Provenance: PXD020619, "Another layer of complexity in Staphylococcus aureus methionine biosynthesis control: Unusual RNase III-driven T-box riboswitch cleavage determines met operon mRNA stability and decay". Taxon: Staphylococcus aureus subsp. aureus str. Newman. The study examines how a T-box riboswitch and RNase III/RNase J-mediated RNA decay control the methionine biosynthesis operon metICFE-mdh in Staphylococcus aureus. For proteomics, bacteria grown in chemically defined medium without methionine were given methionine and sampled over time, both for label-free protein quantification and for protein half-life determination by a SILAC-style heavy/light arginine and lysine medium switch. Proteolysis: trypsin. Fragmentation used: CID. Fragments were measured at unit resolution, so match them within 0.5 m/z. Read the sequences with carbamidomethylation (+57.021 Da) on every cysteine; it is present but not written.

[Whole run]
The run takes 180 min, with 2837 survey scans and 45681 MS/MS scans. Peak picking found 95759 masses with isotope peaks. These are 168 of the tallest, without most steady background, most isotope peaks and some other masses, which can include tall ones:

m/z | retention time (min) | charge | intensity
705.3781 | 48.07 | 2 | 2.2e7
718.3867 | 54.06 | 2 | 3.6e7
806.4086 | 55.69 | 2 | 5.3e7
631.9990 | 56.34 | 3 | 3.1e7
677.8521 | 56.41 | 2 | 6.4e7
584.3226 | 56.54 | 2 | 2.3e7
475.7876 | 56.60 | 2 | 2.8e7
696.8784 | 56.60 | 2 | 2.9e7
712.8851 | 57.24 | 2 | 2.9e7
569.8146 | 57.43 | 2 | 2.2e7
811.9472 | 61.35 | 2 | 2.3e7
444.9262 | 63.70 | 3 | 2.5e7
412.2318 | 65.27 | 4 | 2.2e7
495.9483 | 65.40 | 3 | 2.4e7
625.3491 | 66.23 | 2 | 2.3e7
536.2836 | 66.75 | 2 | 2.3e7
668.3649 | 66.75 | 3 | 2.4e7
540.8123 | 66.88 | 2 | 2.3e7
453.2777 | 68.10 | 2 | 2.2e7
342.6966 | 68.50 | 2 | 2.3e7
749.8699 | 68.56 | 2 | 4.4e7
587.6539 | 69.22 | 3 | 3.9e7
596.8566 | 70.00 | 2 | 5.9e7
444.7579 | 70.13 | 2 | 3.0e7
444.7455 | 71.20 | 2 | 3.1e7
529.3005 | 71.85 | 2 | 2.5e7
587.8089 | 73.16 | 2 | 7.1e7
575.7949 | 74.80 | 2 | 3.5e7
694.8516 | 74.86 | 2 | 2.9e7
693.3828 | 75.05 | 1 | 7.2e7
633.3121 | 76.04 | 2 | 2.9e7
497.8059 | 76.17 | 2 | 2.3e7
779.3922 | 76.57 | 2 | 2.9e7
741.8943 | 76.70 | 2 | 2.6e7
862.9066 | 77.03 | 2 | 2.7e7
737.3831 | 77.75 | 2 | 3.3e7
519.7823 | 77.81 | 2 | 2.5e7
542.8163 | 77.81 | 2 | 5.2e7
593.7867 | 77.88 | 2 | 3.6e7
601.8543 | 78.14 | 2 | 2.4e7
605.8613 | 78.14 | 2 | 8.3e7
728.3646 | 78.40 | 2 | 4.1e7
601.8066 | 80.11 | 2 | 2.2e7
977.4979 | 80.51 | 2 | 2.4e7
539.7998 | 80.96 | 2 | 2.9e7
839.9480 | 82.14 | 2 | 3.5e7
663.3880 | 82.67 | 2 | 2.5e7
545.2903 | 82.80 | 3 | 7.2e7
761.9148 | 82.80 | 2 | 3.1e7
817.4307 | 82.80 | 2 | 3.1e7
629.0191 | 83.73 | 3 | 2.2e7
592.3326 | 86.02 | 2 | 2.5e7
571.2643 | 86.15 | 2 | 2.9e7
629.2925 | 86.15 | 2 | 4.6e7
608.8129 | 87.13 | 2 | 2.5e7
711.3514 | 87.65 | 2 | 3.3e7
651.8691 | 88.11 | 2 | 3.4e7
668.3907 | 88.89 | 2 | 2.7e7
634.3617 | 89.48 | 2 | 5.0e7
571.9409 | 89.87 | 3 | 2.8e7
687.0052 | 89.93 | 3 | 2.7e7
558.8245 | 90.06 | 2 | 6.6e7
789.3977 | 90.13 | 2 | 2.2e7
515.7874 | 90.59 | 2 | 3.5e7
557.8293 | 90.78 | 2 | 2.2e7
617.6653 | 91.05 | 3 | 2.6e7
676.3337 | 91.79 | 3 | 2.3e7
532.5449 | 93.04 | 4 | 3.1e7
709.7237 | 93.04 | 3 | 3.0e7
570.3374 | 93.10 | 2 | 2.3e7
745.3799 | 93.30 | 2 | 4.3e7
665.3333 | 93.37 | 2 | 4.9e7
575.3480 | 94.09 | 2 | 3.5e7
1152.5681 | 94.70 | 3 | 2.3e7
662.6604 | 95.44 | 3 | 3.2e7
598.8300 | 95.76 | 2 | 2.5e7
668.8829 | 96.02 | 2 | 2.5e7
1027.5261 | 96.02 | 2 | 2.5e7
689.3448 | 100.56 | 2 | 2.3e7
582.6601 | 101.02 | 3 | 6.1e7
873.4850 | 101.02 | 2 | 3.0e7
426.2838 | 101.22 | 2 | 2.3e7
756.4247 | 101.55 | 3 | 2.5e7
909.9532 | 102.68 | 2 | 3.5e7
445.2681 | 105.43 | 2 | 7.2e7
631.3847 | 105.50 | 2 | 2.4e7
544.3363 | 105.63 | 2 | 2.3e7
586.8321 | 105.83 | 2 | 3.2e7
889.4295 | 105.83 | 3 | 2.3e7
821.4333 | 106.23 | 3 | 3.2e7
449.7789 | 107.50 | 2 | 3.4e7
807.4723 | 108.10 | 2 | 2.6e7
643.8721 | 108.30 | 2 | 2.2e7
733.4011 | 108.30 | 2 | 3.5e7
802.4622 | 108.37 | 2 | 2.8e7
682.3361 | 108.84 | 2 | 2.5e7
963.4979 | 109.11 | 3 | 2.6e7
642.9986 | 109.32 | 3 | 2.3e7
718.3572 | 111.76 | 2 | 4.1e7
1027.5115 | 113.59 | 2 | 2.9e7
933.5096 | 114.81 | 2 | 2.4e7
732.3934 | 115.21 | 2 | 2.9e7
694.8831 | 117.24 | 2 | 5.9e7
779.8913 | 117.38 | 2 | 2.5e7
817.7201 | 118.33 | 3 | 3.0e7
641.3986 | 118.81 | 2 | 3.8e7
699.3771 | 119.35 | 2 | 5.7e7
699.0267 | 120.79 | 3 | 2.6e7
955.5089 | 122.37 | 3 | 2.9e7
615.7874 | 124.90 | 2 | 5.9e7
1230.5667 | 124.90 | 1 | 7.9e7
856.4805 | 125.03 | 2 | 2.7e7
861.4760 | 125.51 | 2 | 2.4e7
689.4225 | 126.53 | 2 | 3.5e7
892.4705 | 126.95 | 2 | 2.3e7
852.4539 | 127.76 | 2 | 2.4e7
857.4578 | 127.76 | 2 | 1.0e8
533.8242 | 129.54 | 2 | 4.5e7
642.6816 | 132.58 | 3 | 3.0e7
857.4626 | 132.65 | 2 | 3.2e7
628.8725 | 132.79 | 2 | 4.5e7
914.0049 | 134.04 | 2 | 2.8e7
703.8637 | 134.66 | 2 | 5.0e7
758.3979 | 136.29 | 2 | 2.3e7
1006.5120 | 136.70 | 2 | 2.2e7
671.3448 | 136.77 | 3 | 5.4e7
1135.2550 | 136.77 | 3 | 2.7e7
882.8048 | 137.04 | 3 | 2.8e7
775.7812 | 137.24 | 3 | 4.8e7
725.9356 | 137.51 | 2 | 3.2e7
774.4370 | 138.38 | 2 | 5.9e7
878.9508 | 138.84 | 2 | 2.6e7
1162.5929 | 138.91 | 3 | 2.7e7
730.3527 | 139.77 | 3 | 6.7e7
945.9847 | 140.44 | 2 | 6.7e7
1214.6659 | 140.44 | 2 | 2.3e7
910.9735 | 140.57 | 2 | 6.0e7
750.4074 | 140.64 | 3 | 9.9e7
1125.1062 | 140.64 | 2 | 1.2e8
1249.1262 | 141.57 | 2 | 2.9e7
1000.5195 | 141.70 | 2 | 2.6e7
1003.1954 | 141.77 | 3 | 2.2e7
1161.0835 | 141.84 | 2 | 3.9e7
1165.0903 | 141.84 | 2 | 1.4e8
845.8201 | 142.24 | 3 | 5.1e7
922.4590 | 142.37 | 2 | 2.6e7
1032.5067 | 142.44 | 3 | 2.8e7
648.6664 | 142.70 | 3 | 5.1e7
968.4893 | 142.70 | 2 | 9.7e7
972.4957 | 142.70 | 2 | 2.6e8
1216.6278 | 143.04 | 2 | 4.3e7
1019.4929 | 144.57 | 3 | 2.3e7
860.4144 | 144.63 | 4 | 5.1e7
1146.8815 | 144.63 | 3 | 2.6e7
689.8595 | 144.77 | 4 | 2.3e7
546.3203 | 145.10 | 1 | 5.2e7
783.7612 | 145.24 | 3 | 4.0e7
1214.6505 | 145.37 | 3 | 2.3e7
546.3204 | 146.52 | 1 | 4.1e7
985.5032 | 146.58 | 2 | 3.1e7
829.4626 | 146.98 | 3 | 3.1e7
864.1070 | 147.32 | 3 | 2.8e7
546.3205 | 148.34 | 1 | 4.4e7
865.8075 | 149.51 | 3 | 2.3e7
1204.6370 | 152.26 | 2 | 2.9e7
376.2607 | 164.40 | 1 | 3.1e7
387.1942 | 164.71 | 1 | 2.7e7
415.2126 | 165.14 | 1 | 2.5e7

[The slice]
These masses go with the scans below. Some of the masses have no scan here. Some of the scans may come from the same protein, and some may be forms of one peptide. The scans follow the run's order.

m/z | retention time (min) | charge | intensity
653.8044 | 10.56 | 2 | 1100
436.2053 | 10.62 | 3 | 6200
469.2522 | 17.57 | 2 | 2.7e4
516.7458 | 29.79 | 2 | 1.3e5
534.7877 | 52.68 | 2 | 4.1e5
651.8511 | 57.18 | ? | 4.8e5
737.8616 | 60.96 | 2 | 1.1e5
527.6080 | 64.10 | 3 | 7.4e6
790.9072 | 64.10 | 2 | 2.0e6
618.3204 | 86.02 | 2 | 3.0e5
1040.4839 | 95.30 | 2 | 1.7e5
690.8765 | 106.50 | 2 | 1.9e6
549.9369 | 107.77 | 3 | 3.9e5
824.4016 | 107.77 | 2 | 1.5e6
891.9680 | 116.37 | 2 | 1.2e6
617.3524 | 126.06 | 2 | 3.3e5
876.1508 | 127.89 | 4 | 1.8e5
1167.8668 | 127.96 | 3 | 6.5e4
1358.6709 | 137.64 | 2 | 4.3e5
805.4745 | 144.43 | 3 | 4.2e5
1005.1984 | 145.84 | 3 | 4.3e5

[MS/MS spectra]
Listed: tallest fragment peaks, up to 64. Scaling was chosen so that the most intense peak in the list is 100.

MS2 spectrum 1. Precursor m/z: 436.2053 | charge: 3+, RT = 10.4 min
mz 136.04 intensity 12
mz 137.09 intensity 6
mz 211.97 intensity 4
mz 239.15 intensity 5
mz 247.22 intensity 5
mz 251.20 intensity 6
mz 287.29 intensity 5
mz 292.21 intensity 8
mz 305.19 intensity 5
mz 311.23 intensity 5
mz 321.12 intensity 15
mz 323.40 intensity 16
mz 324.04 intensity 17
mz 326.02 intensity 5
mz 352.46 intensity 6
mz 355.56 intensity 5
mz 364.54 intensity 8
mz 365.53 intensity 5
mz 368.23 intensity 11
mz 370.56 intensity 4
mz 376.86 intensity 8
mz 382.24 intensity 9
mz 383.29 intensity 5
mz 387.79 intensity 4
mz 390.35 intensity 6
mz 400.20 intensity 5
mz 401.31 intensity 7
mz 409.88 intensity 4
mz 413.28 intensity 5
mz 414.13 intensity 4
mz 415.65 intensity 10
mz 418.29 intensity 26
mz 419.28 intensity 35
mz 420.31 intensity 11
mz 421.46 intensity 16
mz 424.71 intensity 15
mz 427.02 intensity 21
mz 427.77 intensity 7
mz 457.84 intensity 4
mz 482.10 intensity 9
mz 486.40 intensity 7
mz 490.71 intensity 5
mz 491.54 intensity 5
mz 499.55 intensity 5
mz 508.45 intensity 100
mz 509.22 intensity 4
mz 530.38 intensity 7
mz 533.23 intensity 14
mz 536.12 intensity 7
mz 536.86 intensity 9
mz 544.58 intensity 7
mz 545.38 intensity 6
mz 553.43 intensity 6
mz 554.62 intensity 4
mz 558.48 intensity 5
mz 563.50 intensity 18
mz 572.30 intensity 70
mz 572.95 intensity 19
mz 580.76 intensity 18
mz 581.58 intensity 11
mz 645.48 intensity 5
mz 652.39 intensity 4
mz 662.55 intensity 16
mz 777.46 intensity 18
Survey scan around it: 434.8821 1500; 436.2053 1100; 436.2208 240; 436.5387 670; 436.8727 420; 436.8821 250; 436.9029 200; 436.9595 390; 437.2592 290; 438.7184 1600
Sequences that fit:
  YKTHDENNSAK 0.99
From: Small ribosomal subunit protein uS17 (rpsQ, A6QJ83)
Labelled peaks: 305.19 = y3, 419.28 = y4, 533.23 = y5, 662.55 = y6, 777.46 = y7, 457.84 = y8++, 508.45 = y9++, 572.30 = y10++, 292.21 = b2, 530.38 = b4, 323.40 = b5++, 580.76 = b10++, 287.29 = y3-H2O, 401.31 = y4-H2O, 563.50 = y10-H2O++, 136.04 = Y immonium, 420.31 = y4 M+1

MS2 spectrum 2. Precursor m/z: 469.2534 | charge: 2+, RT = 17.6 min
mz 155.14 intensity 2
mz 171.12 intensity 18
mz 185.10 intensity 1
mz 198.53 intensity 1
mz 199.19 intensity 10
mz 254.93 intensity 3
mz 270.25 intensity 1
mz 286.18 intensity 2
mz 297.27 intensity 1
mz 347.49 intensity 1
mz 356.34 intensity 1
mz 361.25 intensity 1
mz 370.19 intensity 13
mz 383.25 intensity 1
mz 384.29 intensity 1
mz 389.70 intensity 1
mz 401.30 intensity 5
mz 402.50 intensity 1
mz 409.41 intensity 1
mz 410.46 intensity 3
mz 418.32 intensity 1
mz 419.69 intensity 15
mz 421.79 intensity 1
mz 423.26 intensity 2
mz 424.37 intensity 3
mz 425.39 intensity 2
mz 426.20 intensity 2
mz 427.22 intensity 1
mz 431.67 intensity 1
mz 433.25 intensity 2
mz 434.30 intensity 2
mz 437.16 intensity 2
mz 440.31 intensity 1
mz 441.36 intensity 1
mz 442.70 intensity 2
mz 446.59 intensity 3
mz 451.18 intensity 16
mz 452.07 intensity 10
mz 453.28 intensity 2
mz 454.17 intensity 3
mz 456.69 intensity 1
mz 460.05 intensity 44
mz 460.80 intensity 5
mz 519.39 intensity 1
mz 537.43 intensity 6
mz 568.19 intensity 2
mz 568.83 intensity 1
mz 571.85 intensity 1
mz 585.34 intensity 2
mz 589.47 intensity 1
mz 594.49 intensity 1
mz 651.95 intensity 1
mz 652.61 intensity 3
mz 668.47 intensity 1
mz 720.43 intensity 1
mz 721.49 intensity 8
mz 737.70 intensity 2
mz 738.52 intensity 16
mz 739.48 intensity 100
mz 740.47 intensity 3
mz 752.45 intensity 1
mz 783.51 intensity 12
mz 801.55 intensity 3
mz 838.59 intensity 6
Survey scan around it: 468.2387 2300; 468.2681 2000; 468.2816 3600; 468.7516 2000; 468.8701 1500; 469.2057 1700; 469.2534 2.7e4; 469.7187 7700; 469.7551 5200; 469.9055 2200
Sequences that fit:
  VVSDK[Label:13C(6)15N(2)]MDK[Label:13C(6)15N(2)] 0.99
From: Small ribosomal subunit protein uS17 (rpsQ, A6QJ83)
Labelled peaks: 739.48 = y6, 370.19 = y6++, 838.59 = y7, 419.69 = y7++, 199.19 = b2, 783.51 = b7, 721.49 = y6-H2O, 171.12 = a2, 460.05 = prec-H2O++, 740.47 = y6 M+1

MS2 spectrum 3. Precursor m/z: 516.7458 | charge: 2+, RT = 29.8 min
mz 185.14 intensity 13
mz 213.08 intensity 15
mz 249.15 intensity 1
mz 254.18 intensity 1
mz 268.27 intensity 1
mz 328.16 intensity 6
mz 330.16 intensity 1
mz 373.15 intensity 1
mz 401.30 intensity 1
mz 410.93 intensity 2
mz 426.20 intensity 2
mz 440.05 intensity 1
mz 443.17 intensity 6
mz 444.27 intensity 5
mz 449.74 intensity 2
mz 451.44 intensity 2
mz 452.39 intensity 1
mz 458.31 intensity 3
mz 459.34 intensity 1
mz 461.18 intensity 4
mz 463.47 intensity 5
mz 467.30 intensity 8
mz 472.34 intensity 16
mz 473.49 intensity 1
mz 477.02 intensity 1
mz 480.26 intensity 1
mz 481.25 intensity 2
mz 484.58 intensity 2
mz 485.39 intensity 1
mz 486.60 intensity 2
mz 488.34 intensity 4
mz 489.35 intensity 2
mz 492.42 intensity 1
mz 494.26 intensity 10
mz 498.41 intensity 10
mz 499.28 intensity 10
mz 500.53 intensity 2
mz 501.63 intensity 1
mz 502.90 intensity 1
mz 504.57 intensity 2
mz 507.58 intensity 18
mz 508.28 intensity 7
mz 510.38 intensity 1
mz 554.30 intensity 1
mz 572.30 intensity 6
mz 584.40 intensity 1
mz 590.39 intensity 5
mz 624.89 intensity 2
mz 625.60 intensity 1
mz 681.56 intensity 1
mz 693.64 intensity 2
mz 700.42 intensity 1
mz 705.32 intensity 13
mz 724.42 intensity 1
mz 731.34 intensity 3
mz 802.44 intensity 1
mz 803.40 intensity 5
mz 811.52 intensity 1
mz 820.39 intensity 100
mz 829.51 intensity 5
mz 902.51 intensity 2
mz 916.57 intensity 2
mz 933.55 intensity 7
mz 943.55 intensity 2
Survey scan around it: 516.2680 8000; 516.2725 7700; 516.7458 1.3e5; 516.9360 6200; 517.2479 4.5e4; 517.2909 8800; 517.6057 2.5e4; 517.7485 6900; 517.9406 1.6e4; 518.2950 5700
Sequences that fit:
  VLDDEKENA 0.99
From: Phosphoribosylformylglycinamidine synthase subunit PurS (purS, A0A0H3JUS1)
Labelled peaks: 461.18 = y4, 590.39 = y5, 705.32 = y6, 820.39 = y7, 933.55 = y8, 467.30 = y8++, 213.08 = b2, 328.16 = b3, 829.51 = b7, 472.34 = b8++, 803.40 = y7-NH3, 185.14 = a2, 507.58 = prec-H2O++

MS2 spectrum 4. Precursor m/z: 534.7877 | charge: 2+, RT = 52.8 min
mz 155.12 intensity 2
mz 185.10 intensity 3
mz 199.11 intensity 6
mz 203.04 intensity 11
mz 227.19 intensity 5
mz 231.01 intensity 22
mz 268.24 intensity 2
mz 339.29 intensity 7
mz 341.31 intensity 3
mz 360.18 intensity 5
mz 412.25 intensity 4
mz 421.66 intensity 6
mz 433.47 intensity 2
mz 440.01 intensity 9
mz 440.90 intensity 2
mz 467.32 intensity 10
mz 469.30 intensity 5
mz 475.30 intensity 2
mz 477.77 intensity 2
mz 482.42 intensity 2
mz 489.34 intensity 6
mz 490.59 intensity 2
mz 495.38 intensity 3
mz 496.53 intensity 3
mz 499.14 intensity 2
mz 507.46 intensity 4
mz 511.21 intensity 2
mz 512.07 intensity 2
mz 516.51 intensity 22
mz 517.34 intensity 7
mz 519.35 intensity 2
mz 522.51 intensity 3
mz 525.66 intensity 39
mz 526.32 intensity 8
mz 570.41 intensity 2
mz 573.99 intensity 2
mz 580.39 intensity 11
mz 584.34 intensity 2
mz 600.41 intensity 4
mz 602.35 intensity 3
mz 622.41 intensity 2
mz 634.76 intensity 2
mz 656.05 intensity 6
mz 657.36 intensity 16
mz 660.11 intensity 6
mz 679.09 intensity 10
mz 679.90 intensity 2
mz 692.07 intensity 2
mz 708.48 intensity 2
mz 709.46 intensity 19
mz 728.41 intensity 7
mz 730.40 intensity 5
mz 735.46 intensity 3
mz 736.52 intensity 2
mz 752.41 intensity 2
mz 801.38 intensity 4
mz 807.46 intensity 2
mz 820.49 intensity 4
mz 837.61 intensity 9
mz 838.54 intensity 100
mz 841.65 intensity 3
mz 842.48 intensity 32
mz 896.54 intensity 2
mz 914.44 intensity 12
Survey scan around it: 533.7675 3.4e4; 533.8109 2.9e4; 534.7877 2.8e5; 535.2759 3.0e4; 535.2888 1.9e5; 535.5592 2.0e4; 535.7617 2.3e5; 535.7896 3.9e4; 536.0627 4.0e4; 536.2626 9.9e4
Sequences that fit:
  TEEELQALK[Label:13C(6)15N(2)] 0.99
From: Methionine aminopeptidase (map, P0A078)
Labelled peaks: 155.12 = y1, 268.24 = y2, 339.29 = y3, 467.32 = y4, 580.39 = y5, 709.46 = y6, 838.54 = y7, 231.01 = b2, 360.18 = b3, 489.34 = b4, 602.35 = b5, 730.40 = b6, 801.38 = b7, 914.44 = b8, 820.49 = y7-H2O, 584.34 = b5-H2O, 896.54 = b8-H2O, 203.04 = a2, 525.66 = prec-H2O++

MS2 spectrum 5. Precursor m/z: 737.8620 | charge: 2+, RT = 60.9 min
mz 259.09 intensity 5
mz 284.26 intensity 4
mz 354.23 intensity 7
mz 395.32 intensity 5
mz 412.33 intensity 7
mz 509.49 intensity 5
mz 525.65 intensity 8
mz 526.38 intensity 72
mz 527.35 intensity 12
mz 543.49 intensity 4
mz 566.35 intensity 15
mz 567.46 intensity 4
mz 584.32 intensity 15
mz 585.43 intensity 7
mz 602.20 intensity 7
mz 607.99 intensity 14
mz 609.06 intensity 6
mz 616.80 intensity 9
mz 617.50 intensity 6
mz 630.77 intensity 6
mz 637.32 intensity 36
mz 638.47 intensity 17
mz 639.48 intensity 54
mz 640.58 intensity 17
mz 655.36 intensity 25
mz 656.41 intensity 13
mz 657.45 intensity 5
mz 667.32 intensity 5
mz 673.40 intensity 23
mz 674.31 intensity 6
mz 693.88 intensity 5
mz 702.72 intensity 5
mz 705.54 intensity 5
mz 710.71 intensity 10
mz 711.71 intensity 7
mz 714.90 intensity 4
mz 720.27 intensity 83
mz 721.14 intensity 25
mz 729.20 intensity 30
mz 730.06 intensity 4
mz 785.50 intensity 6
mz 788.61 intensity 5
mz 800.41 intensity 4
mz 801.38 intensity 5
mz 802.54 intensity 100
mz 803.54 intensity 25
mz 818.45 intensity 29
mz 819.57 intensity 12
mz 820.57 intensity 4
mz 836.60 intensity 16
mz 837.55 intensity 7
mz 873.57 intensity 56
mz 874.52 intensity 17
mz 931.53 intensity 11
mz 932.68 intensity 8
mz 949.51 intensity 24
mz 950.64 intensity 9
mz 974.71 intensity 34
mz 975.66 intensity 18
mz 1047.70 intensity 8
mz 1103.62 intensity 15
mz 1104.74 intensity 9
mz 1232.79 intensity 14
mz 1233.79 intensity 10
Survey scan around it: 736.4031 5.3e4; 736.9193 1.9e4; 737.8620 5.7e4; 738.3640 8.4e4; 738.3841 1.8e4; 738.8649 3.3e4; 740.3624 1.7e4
Sequences that fit:
  EIEETAYINQEK[Label:13C(6)15N(2)] 0.99
From: Uncharacterized protein (NWMN_1215, A0A0H3K8C2)
Labelled peaks: 284.26 = y2, 412.33 = y3, 526.38 = y4, 639.48 = y5, 802.54 = y6, 873.57 = y7, 974.71 = y8, 1103.62 = y9, 1232.79 = y10, 673.40 = b6, 836.60 = b7, 949.51 = b8, 395.32 = y3-NH3, 785.50 = y6-NH3, 607.99 = y10-H2O++, 354.23 = b3-H2O, 584.32 = b5-H2O, 655.36 = b6-H2O, 818.45 = b7-H2O, 931.53 = b8-H2O, 729.20 = prec-H2O++, 527.35 = y4 M+1, 585.43 = b5-H2O M+1, 640.58 = y5 M+1, 656.41 = b6-H2O M+1, 674.31 = b6 M+1, 803.54 = y6 M+1, 819.57 = b7-H2O M+1, 837.55 = b7 M+1, 874.52 = y7 M+1, 932.68 = b8-H2O M+1, 950.64 = b8 M+1, 975.66 = y8 M+1, 1104.74 = y9 M+1, 1233.79 = y10 M+1

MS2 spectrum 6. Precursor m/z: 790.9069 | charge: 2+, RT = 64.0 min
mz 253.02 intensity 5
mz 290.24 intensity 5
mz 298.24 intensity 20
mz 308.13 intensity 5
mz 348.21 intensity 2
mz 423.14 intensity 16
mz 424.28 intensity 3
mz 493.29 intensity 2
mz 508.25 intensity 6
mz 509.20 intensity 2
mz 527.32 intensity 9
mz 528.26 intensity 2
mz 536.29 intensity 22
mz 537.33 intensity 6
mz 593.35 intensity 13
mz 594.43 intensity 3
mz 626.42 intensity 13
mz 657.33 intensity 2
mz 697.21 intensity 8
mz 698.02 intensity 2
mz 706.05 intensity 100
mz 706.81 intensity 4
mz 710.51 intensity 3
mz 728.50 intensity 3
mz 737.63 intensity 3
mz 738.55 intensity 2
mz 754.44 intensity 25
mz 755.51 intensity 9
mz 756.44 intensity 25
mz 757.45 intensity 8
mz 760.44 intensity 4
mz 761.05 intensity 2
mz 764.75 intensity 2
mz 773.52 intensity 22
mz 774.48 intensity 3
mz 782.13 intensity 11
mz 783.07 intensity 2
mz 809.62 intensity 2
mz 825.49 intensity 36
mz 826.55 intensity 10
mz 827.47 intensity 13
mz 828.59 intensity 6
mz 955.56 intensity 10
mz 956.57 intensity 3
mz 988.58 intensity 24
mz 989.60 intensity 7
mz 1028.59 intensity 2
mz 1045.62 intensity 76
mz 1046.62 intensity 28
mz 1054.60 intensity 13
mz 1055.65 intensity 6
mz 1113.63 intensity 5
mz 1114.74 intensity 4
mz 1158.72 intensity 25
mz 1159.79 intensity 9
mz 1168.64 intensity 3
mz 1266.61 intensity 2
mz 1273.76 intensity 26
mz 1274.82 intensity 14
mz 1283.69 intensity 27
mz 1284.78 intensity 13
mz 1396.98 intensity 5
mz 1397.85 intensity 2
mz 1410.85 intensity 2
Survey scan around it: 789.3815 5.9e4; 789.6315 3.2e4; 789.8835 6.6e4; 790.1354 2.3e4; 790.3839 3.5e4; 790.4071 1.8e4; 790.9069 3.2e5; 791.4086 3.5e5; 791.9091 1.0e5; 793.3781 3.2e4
Sequences that fit:
  AVHDLGYAQVNDIR[Label:13C(6)15N(4)] 0.99
From: Phosphoribosylformylglycinamidine synthase subunit PurS (purS, A0A0H3JUS1)
Labelled peaks: 298.24 = y2, 527.32 = y4, 626.42 = y5, 754.44 = y6, 825.49 = y7, 988.58 = y8, 1045.62 = y9, 1158.72 = y10, 1273.76 = y11, 706.05 = y12++, 308.13 = b3, 423.14 = b4, 536.29 = b5, 593.35 = b6, 756.44 = b7, 827.47 = b8, 955.56 = b9, 1054.60 = b10, 1168.64 = b11, 1283.69 = b12, 1028.59 = y9-NH3, 290.24 = b3-H2O, 1266.61 = b12-NH3, 508.25 = a5, 728.50 = a7, 782.13 = prec-H2O++, 424.28 = b4 M+1, 528.26 = y4 M+1, 537.33 = b5 M+1, 594.43 = b6 M+1, 755.51 = y6 M+1, 757.45 = b7 M+1, 826.55 = y7 M+1, 828.59 = b8 M+1, 956.57 = b9 M+1, 989.60 = y8 M+1, 1046.62 = y9 M+1, 1055.65 = b10 M+1, 1159.79 = y10 M+1, 1274.82 = y11 M+1, 1284.78 = b12 M+1

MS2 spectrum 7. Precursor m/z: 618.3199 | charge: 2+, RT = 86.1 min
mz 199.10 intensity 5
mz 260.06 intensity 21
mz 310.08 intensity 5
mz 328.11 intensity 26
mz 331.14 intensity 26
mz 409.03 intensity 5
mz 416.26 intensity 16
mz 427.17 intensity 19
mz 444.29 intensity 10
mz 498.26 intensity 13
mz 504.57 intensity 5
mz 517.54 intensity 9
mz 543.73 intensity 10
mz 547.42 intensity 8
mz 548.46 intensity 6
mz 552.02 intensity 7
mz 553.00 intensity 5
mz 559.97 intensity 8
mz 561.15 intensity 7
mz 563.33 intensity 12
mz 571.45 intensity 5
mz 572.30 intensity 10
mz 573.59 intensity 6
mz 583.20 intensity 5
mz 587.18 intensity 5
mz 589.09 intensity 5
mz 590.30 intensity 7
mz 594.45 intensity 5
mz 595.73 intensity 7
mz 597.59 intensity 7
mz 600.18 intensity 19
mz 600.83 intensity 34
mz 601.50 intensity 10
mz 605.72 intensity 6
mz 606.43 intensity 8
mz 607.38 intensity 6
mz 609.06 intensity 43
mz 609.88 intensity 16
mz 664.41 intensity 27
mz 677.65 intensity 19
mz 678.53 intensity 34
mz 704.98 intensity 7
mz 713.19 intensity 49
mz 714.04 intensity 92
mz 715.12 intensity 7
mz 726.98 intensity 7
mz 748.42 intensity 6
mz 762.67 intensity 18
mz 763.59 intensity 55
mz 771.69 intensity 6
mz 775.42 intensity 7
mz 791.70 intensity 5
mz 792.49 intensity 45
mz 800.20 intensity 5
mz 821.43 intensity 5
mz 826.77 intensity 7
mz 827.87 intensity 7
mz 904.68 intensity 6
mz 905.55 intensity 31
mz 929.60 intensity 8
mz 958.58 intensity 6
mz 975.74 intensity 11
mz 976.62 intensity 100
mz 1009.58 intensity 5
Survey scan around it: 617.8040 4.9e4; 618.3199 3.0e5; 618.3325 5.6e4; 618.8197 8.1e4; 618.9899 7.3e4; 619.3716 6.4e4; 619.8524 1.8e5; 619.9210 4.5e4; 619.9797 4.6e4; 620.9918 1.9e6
Sequences that fit:
  MQALQTFNFK[Label:13C(6)15N(2)] 0.99
From: Phage anti-repressor protein (NWMN_0995, A0A0H3KC58)
Labelled peaks: 416.26 = y3, 563.33 = y4, 664.41 = y5, 792.49 = y6, 905.55 = y7, 976.62 = y8, 260.06 = b2, 331.14 = b3, 444.29 = b4, 572.30 = b5, 775.42 = y6-NH3, 958.58 = y8-H2O, 427.17 = b4-NH3, 609.06 = prec-H2O++

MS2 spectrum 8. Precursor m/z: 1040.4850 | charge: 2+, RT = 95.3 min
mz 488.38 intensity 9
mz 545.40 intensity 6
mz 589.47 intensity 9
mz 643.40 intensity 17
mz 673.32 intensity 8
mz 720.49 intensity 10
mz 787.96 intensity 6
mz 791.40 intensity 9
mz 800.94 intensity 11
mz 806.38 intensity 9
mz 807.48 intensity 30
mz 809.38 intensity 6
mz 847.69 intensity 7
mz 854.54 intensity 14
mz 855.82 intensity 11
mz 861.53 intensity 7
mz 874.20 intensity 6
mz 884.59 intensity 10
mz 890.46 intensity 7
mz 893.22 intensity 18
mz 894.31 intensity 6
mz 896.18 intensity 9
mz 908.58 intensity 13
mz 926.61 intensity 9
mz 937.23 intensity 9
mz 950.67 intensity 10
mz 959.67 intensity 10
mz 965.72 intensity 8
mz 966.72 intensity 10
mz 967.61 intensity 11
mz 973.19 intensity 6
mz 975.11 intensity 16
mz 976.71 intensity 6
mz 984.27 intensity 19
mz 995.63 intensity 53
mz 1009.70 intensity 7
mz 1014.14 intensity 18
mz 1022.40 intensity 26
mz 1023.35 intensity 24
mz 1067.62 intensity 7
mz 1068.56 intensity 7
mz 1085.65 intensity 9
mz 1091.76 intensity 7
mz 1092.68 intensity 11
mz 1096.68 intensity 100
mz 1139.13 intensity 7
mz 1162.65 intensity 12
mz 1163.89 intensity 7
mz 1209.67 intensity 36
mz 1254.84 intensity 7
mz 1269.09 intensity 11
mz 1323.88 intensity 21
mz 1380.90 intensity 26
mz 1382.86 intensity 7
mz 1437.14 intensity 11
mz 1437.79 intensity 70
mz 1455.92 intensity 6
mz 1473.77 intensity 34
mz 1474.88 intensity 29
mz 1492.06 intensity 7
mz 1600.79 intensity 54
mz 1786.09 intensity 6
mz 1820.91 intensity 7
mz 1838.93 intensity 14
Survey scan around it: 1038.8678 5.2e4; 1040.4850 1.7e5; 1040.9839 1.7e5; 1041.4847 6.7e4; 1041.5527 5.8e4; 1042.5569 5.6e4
Sequences that fit:
  MYGQYGGNLTSTSMTFVSK[Label:13C(6)15N(2)] 0.99
From: Urease subunit alpha (ureC, A6QJD0)
Labelled peaks: 488.38 = y4, 589.47 = y5, 720.49 = y6, 807.48 = y7, 908.58 = y8, 995.63 = y9, 1096.68 = y10, 1209.67 = y11, 1323.88 = y12, 1380.90 = y13, 1437.79 = y14, 1600.79 = y15, 800.94 = y15++, 1786.09 = y17, 975.11 = y18++, 643.40 = b5, 1085.65 = b10, 1838.93 = b17, 890.46 = y8-H2O, 884.59 = y17-H2O++, 854.54 = b8-NH3, 1067.62 = b10-H2O, 1473.77 = b14-H2O, 1820.91 = b17-H2O, 1474.88 = b14-H2O M+1

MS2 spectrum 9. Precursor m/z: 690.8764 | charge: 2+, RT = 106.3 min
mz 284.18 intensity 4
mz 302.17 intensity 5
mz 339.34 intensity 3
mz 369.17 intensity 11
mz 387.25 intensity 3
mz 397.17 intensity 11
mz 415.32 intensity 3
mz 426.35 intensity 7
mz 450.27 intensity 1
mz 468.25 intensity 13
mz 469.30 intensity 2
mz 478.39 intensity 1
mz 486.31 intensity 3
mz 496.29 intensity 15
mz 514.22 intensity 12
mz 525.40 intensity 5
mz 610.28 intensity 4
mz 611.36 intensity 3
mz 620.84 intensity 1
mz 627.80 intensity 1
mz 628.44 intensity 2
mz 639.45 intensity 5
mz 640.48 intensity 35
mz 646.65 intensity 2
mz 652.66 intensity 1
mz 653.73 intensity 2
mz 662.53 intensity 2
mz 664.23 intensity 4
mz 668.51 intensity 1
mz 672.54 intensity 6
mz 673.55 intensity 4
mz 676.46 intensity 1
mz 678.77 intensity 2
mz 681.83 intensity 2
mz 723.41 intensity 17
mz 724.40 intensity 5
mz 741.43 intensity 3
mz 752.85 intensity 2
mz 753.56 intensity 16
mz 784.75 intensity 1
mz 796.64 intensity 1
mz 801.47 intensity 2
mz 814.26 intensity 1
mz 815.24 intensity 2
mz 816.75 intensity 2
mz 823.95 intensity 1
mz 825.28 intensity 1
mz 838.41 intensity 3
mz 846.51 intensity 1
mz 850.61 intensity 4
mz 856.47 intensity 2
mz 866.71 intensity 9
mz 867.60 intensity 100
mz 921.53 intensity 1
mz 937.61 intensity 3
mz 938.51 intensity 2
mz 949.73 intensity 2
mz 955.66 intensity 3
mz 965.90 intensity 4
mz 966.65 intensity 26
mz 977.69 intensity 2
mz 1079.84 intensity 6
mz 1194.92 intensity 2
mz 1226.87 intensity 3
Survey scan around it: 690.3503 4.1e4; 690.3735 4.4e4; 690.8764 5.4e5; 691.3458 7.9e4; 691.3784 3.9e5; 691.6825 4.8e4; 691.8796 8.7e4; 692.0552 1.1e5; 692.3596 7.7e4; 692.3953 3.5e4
Sequences that fit:
  EGDLVNIDVSALK[Label:13C(6)15N(2)] 0.99
From: Methionine aminopeptidase (map, P0A078)
Labelled peaks: 339.34 = y3, 426.35 = y4, 525.40 = y5, 640.48 = y6, 753.56 = y7, 867.60 = y8, 966.65 = y9, 1079.84 = y10, 302.17 = b3, 415.32 = b4, 514.22 = b5, 741.43 = b7, 856.47 = b8, 955.66 = b9, 850.61 = y8-NH3, 284.18 = b3-H2O, 397.17 = b4-H2O, 496.29 = b5-H2O, 610.28 = b6-H2O, 723.41 = b7-H2O, 838.41 = b8-H2O, 937.61 = b9-H2O, 387.25 = a4, 486.31 = a5

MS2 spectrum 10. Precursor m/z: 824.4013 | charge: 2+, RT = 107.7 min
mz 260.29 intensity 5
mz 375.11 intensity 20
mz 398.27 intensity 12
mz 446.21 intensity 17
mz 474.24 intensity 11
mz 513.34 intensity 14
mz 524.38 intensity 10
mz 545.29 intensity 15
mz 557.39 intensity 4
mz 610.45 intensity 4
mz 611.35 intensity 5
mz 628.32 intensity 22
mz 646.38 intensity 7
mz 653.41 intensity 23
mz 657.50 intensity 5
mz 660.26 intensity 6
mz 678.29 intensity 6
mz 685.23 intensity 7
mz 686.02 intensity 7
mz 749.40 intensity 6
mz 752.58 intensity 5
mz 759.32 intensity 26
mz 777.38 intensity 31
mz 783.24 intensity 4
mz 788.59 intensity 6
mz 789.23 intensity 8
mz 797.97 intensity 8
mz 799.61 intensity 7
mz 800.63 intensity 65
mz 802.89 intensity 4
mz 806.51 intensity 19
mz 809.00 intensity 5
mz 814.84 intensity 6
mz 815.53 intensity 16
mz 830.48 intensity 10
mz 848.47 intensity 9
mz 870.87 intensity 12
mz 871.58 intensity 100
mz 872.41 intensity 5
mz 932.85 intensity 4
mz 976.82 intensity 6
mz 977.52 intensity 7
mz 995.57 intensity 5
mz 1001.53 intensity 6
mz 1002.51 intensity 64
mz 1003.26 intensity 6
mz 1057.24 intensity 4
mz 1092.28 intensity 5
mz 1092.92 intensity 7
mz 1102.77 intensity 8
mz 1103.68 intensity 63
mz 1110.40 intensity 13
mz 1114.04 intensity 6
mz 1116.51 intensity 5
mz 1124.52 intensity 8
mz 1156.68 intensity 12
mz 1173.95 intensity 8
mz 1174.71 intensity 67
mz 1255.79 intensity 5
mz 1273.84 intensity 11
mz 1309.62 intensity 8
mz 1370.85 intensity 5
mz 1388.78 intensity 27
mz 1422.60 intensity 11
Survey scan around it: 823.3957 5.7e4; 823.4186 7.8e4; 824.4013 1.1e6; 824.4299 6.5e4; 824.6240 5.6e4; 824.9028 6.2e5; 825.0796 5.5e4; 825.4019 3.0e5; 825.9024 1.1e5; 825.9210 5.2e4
Sequences that fit:
  VCDVATMAFENAIAK[Label:13C(6)15N(2)] 0.99
From: Methionine aminopeptidase (map, P0A078)
Labelled peaks: 524.38 = y5, 653.41 = y6, 800.63 = y7, 871.58 = y8, 1002.51 = y9, 1103.68 = y10, 1174.71 = y11, 1273.84 = y12, 1388.78 = y13, 260.29 = b2, 375.11 = b3, 474.24 = b4, 545.29 = b5, 646.38 = b6, 777.38 = b7, 848.47 = b8, 995.57 = b9, 1124.52 = b10, 1309.62 = b12, 1422.60 = b13, 1156.68 = y11-H2O, 1255.79 = y12-H2O, 1370.85 = y13-H2O, 628.32 = b6-H2O, 759.32 = b7-H2O, 830.48 = b8-H2O, 977.52 = b9-H2O, 446.21 = a4, 749.40 = a7, 815.53 = prec-H2O++, 872.41 = y8 M+1

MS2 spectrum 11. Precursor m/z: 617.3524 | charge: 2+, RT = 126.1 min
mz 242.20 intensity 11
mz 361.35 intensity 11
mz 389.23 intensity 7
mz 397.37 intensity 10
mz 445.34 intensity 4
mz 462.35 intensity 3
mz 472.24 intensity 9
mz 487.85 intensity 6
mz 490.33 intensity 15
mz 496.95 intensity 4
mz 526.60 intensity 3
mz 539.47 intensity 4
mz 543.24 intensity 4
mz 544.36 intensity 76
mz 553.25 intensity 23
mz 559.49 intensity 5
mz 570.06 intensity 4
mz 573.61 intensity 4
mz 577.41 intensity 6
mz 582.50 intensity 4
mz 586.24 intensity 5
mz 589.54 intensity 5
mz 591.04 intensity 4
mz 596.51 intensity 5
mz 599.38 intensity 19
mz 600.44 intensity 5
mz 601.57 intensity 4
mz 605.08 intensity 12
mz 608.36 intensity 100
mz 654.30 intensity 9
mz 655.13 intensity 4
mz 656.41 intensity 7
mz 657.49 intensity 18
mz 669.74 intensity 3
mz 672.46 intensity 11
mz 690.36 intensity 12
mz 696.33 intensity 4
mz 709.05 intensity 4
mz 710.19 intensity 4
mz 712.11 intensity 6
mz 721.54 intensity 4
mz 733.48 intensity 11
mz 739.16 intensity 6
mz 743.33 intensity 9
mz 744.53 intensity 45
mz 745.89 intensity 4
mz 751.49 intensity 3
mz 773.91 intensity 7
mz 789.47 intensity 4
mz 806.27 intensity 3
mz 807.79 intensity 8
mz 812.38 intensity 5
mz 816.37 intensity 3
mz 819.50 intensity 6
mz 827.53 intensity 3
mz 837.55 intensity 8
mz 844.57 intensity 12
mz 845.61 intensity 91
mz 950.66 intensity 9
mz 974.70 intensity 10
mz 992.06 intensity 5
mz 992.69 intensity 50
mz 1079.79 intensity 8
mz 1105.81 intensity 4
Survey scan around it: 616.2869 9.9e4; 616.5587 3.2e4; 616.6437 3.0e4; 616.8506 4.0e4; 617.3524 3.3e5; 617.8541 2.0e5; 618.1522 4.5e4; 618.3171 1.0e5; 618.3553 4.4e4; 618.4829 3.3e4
Sequences that fit:
  GALFTSLFLEK[Label:13C(6)15N(2)] 0.99
From: Uncharacterized protein (NWMN_1215, A0A0H3K8C2)
Labelled peaks: 397.37 = y3, 544.36 = y4, 657.49 = y5, 744.53 = y6, 845.61 = y7, 992.69 = y8, 496.95 = y8++, 1105.81 = y9, 242.20 = b3, 389.23 = b4, 490.33 = b5, 577.41 = b6, 690.36 = b7, 837.55 = b8, 950.66 = b9, 1079.79 = b10, 827.53 = y7-H2O, 974.70 = y8-H2O, 672.46 = b7-H2O, 819.50 = b8-H2O, 361.35 = a4, 462.35 = a5, 608.36 = prec-H2O++

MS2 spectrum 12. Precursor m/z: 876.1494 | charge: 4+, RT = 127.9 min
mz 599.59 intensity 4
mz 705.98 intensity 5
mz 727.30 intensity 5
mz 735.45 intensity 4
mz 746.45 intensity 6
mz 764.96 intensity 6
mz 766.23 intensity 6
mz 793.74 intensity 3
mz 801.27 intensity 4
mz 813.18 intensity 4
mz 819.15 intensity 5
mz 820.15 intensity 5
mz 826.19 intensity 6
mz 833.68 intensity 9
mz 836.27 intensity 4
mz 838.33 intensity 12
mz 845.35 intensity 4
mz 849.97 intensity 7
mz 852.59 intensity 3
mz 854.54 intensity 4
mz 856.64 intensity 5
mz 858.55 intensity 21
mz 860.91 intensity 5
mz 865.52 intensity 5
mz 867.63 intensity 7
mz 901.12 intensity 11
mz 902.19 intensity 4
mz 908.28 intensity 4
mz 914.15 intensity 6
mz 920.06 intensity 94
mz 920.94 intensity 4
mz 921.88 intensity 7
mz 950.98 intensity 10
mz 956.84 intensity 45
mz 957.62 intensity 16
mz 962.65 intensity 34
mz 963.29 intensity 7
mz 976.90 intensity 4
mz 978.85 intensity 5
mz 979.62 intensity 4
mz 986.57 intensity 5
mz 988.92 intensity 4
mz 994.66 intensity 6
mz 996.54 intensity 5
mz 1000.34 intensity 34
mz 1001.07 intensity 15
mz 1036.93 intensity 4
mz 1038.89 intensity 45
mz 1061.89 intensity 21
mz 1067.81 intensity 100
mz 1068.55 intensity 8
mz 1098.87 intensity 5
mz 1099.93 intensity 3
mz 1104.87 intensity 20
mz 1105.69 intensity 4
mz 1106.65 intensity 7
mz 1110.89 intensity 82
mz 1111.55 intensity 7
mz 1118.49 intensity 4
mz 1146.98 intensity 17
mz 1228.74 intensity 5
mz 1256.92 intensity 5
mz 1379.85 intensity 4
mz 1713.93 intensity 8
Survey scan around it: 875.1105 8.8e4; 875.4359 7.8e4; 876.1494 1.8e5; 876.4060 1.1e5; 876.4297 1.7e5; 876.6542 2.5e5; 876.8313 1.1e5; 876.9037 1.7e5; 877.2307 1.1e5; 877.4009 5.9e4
Sequences that fit:
  ATESDLQGSTGYGYDDFGR[Label:13C(6)15N(4)]DHLEEIYAQAFK[Label:13C(6)15N(2)] 0.99
From: Uncharacterized protein (NWMN_1215, A0A0H3K8C2)
Labelled peaks: 735.45 = y6, 1106.65 = y9, 1146.98 = y19++, 838.33 = y21+++, 901.12 = y23+++, 920.06 = y24+++, 962.65 = y25+++, 1000.34 = y26+++, 1038.89 = y27+++, 1110.89 = y29+++, 1001.07 = b27+++, 727.30 = b7-H2O, 1067.81 = y28+++ or b29+++, 1104.87 = y29-H2O+++ or y29-NH3+++

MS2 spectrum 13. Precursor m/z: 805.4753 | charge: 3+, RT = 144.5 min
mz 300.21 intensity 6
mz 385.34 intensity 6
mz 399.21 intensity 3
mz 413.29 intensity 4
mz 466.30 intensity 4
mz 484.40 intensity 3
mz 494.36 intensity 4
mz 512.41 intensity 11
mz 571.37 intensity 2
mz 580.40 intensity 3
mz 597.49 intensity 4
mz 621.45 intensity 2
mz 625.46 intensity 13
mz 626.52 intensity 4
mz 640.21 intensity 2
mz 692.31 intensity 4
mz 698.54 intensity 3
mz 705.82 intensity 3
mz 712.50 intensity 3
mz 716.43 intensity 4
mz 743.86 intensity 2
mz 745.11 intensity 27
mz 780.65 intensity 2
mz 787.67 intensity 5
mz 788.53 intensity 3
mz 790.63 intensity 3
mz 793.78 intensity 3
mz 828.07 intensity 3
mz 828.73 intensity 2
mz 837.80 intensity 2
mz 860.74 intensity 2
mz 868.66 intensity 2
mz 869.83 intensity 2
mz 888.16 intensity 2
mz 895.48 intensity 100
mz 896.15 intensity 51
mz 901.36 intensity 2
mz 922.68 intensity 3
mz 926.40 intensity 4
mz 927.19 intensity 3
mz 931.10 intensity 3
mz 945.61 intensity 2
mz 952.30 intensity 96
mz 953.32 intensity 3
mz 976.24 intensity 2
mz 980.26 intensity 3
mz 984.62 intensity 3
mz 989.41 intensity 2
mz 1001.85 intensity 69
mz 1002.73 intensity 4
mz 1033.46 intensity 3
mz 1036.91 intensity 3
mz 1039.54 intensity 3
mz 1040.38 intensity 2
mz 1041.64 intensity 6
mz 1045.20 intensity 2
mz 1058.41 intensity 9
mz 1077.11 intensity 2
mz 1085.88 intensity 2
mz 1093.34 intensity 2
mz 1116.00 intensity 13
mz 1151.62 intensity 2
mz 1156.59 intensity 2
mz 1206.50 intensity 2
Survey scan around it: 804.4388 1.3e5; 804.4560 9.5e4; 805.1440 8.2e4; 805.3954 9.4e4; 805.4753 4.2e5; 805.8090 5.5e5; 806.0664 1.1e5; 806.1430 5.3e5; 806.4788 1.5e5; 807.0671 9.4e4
Sequences that fit:
  LADIVLWDPIFFGVK[Label:13C(6)15N(2)]PELVVK[Label:13C(6)15N(2)] 0.99
From: Urease subunit alpha (ureC, A6QJD0)
Labelled peaks: 466.30 = y4, 692.31 = y6, 984.62 = y9, 745.11 = y13++, 895.48 = y15++, 952.30 = y16++, 1001.85 = y17++, 1058.41 = y18++, 1116.00 = y19++, 300.21 = b3, 413.29 = b4, 512.41 = b5, 625.46 = b6, 926.40 = b8, 494.36 = b5-H2O, 626.52 = b6 M+1

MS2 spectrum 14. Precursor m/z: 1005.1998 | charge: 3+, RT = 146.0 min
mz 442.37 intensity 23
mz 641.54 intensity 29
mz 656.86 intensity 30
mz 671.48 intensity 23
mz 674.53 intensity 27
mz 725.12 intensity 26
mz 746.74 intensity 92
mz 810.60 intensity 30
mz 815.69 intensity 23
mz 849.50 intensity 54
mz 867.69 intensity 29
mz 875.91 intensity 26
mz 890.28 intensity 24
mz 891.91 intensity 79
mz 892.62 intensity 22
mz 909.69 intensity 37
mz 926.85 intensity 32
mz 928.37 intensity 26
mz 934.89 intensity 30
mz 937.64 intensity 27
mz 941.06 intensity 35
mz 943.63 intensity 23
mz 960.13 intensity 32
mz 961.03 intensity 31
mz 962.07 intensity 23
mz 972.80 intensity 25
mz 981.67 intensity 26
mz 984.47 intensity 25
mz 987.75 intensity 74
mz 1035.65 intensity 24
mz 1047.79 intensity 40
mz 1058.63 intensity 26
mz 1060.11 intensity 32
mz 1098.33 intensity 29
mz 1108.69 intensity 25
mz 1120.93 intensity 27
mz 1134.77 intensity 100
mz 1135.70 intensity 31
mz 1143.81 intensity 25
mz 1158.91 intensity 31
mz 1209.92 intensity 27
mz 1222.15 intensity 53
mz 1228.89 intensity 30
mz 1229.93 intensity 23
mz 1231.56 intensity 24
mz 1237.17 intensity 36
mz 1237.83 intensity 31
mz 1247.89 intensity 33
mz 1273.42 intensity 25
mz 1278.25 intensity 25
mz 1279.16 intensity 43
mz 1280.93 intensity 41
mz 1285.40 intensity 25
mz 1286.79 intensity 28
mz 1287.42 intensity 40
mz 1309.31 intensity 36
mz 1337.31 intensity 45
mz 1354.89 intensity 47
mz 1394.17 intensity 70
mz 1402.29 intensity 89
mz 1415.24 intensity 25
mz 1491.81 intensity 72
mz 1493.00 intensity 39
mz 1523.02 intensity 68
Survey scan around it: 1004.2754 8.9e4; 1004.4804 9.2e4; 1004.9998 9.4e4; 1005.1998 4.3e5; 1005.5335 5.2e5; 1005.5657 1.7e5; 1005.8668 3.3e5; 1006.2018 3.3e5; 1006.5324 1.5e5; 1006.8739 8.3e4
Sequences that fit:
  DK[Label:13C(6)15N(2)]TLLTEGMVLAIEPFISSNASFVTEGK[Label:13C(6)15N(2)] 0.90
From: Methionine aminopeptidase (map, P0A078)
Labelled peaks: 442.37 = y4, 1047.79 = y10, 1134.77 = y11, 1247.89 = y12, 1491.81 = y14, 746.74 = y14++, 867.69 = y16++, 1209.92 = b11, 1280.93 = b12, 1394.17 = b13, 1523.02 = b14, 810.60 = b15++, 984.47 = b18++, 1237.17 = b23++, 1286.79 = b24++, 1337.31 = b25++, 671.48 = y6-NH3, 943.63 = y9-NH3, 1135.70 = y11 M+1, 1493.00 = y14 M+1

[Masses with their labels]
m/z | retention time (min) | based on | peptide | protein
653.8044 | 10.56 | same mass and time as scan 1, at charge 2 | YKTHDENNSAK | rpsQ
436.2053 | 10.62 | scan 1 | YKTHDENNSAK | rpsQ
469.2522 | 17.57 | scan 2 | VVSDK[Label:13C(6)15N(2)]MDK[Label:13C(6)15N(2)] | rpsQ
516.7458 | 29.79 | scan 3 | VLDDEKENA | purS
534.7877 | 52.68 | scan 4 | TEEELQALK[Label:13C(6)15N(2)] | map
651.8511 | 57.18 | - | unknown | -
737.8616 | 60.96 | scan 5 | EIEETAYINQEK[Label:13C(6)15N(2)] | Uncharacterized protein (A0A0H3K8C2)
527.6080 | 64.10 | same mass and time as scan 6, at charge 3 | AVHDLGYAQVNDIR[Label:13C(6)15N(4)] | purS
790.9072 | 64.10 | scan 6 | AVHDLGYAQVNDIR[Label:13C(6)15N(4)] | purS
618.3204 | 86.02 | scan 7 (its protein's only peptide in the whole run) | MQALQTFNFK[Label:13C(6)15N(2)] | Phage anti-repressor protein (A0A0H3KC58) (rests on one peptide)
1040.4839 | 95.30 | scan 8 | MYGQYGGNLTSTSMTFVSK[Label:13C(6)15N(2)] | ureC
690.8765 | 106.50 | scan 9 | EGDLVNIDVSALK[Label:13C(6)15N(2)] | map
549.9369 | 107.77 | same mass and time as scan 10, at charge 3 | VCDVATMAFENAIAK[Label:13C(6)15N(2)] | map
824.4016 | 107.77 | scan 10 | VCDVATMAFENAIAK[Label:13C(6)15N(2)] | map
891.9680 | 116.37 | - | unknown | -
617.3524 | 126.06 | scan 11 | GALFTSLFLEK[Label:13C(6)15N(2)] | Uncharacterized protein (A0A0H3K8C2)
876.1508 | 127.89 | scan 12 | ATESDLQGSTGYGYDDFGR[Label:13C(6)15N(4)]DHLEEIYAQAFK[Label:13C(6)15N(2)] | Uncharacterized protein (A0A0H3K8C2)
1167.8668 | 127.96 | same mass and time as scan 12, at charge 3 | ATESDLQGSTGYGYDDFGR[Label:13C(6)15N(4)]DHLEEIYAQAFK[Label:13C(6)15N(2)] | Uncharacterized protein (A0A0H3K8C2)
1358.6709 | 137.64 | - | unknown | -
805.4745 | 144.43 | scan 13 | LADIVLWDPIFFGVK[Label:13C(6)15N(2)]PELVVK[Label:13C(6)15N(2)] | ureC
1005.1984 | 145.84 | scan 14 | DK[Label:13C(6)15N(2)]TLLTEGMVLAIEPFISSNASFVTEGK[Label:13C(6)15N(2)] | map

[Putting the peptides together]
- Scans 1 and 2: 2 peptides of Small ribosomal subunit protein uS17 (rpsQ, A6QJ83). These scans cover residues 14-21 and 46-56 of its 87 residues.
- Scans 3 and 6: 2 peptides of Phosphoribosylformylglycinamidine synthase subunit PurS (purS, A0A0H3JUS1). These scans cover residues 25-38 and 79-87 of its 87 residues.
- Scans 4, 9, 10 and 14: 4 peptides of Methionine aminopeptidase (map, P0A078). These scans cover residues 5-13, 86-98, 122-136 and 189-216 of its 252 residues.
- Scans 5, 11 and 12: 3 peptides of Uncharacterized protein (NWMN_1215, A0A0H3K8C2). These scans cover residues 21-32, 42-72 and 288-298 of its 412 residues.
- Scans 8 and 13: 2 peptides of Urease subunit alpha (ureC, A6QJD0). These scans cover residues 433-453 and 480-498 of its 571 residues.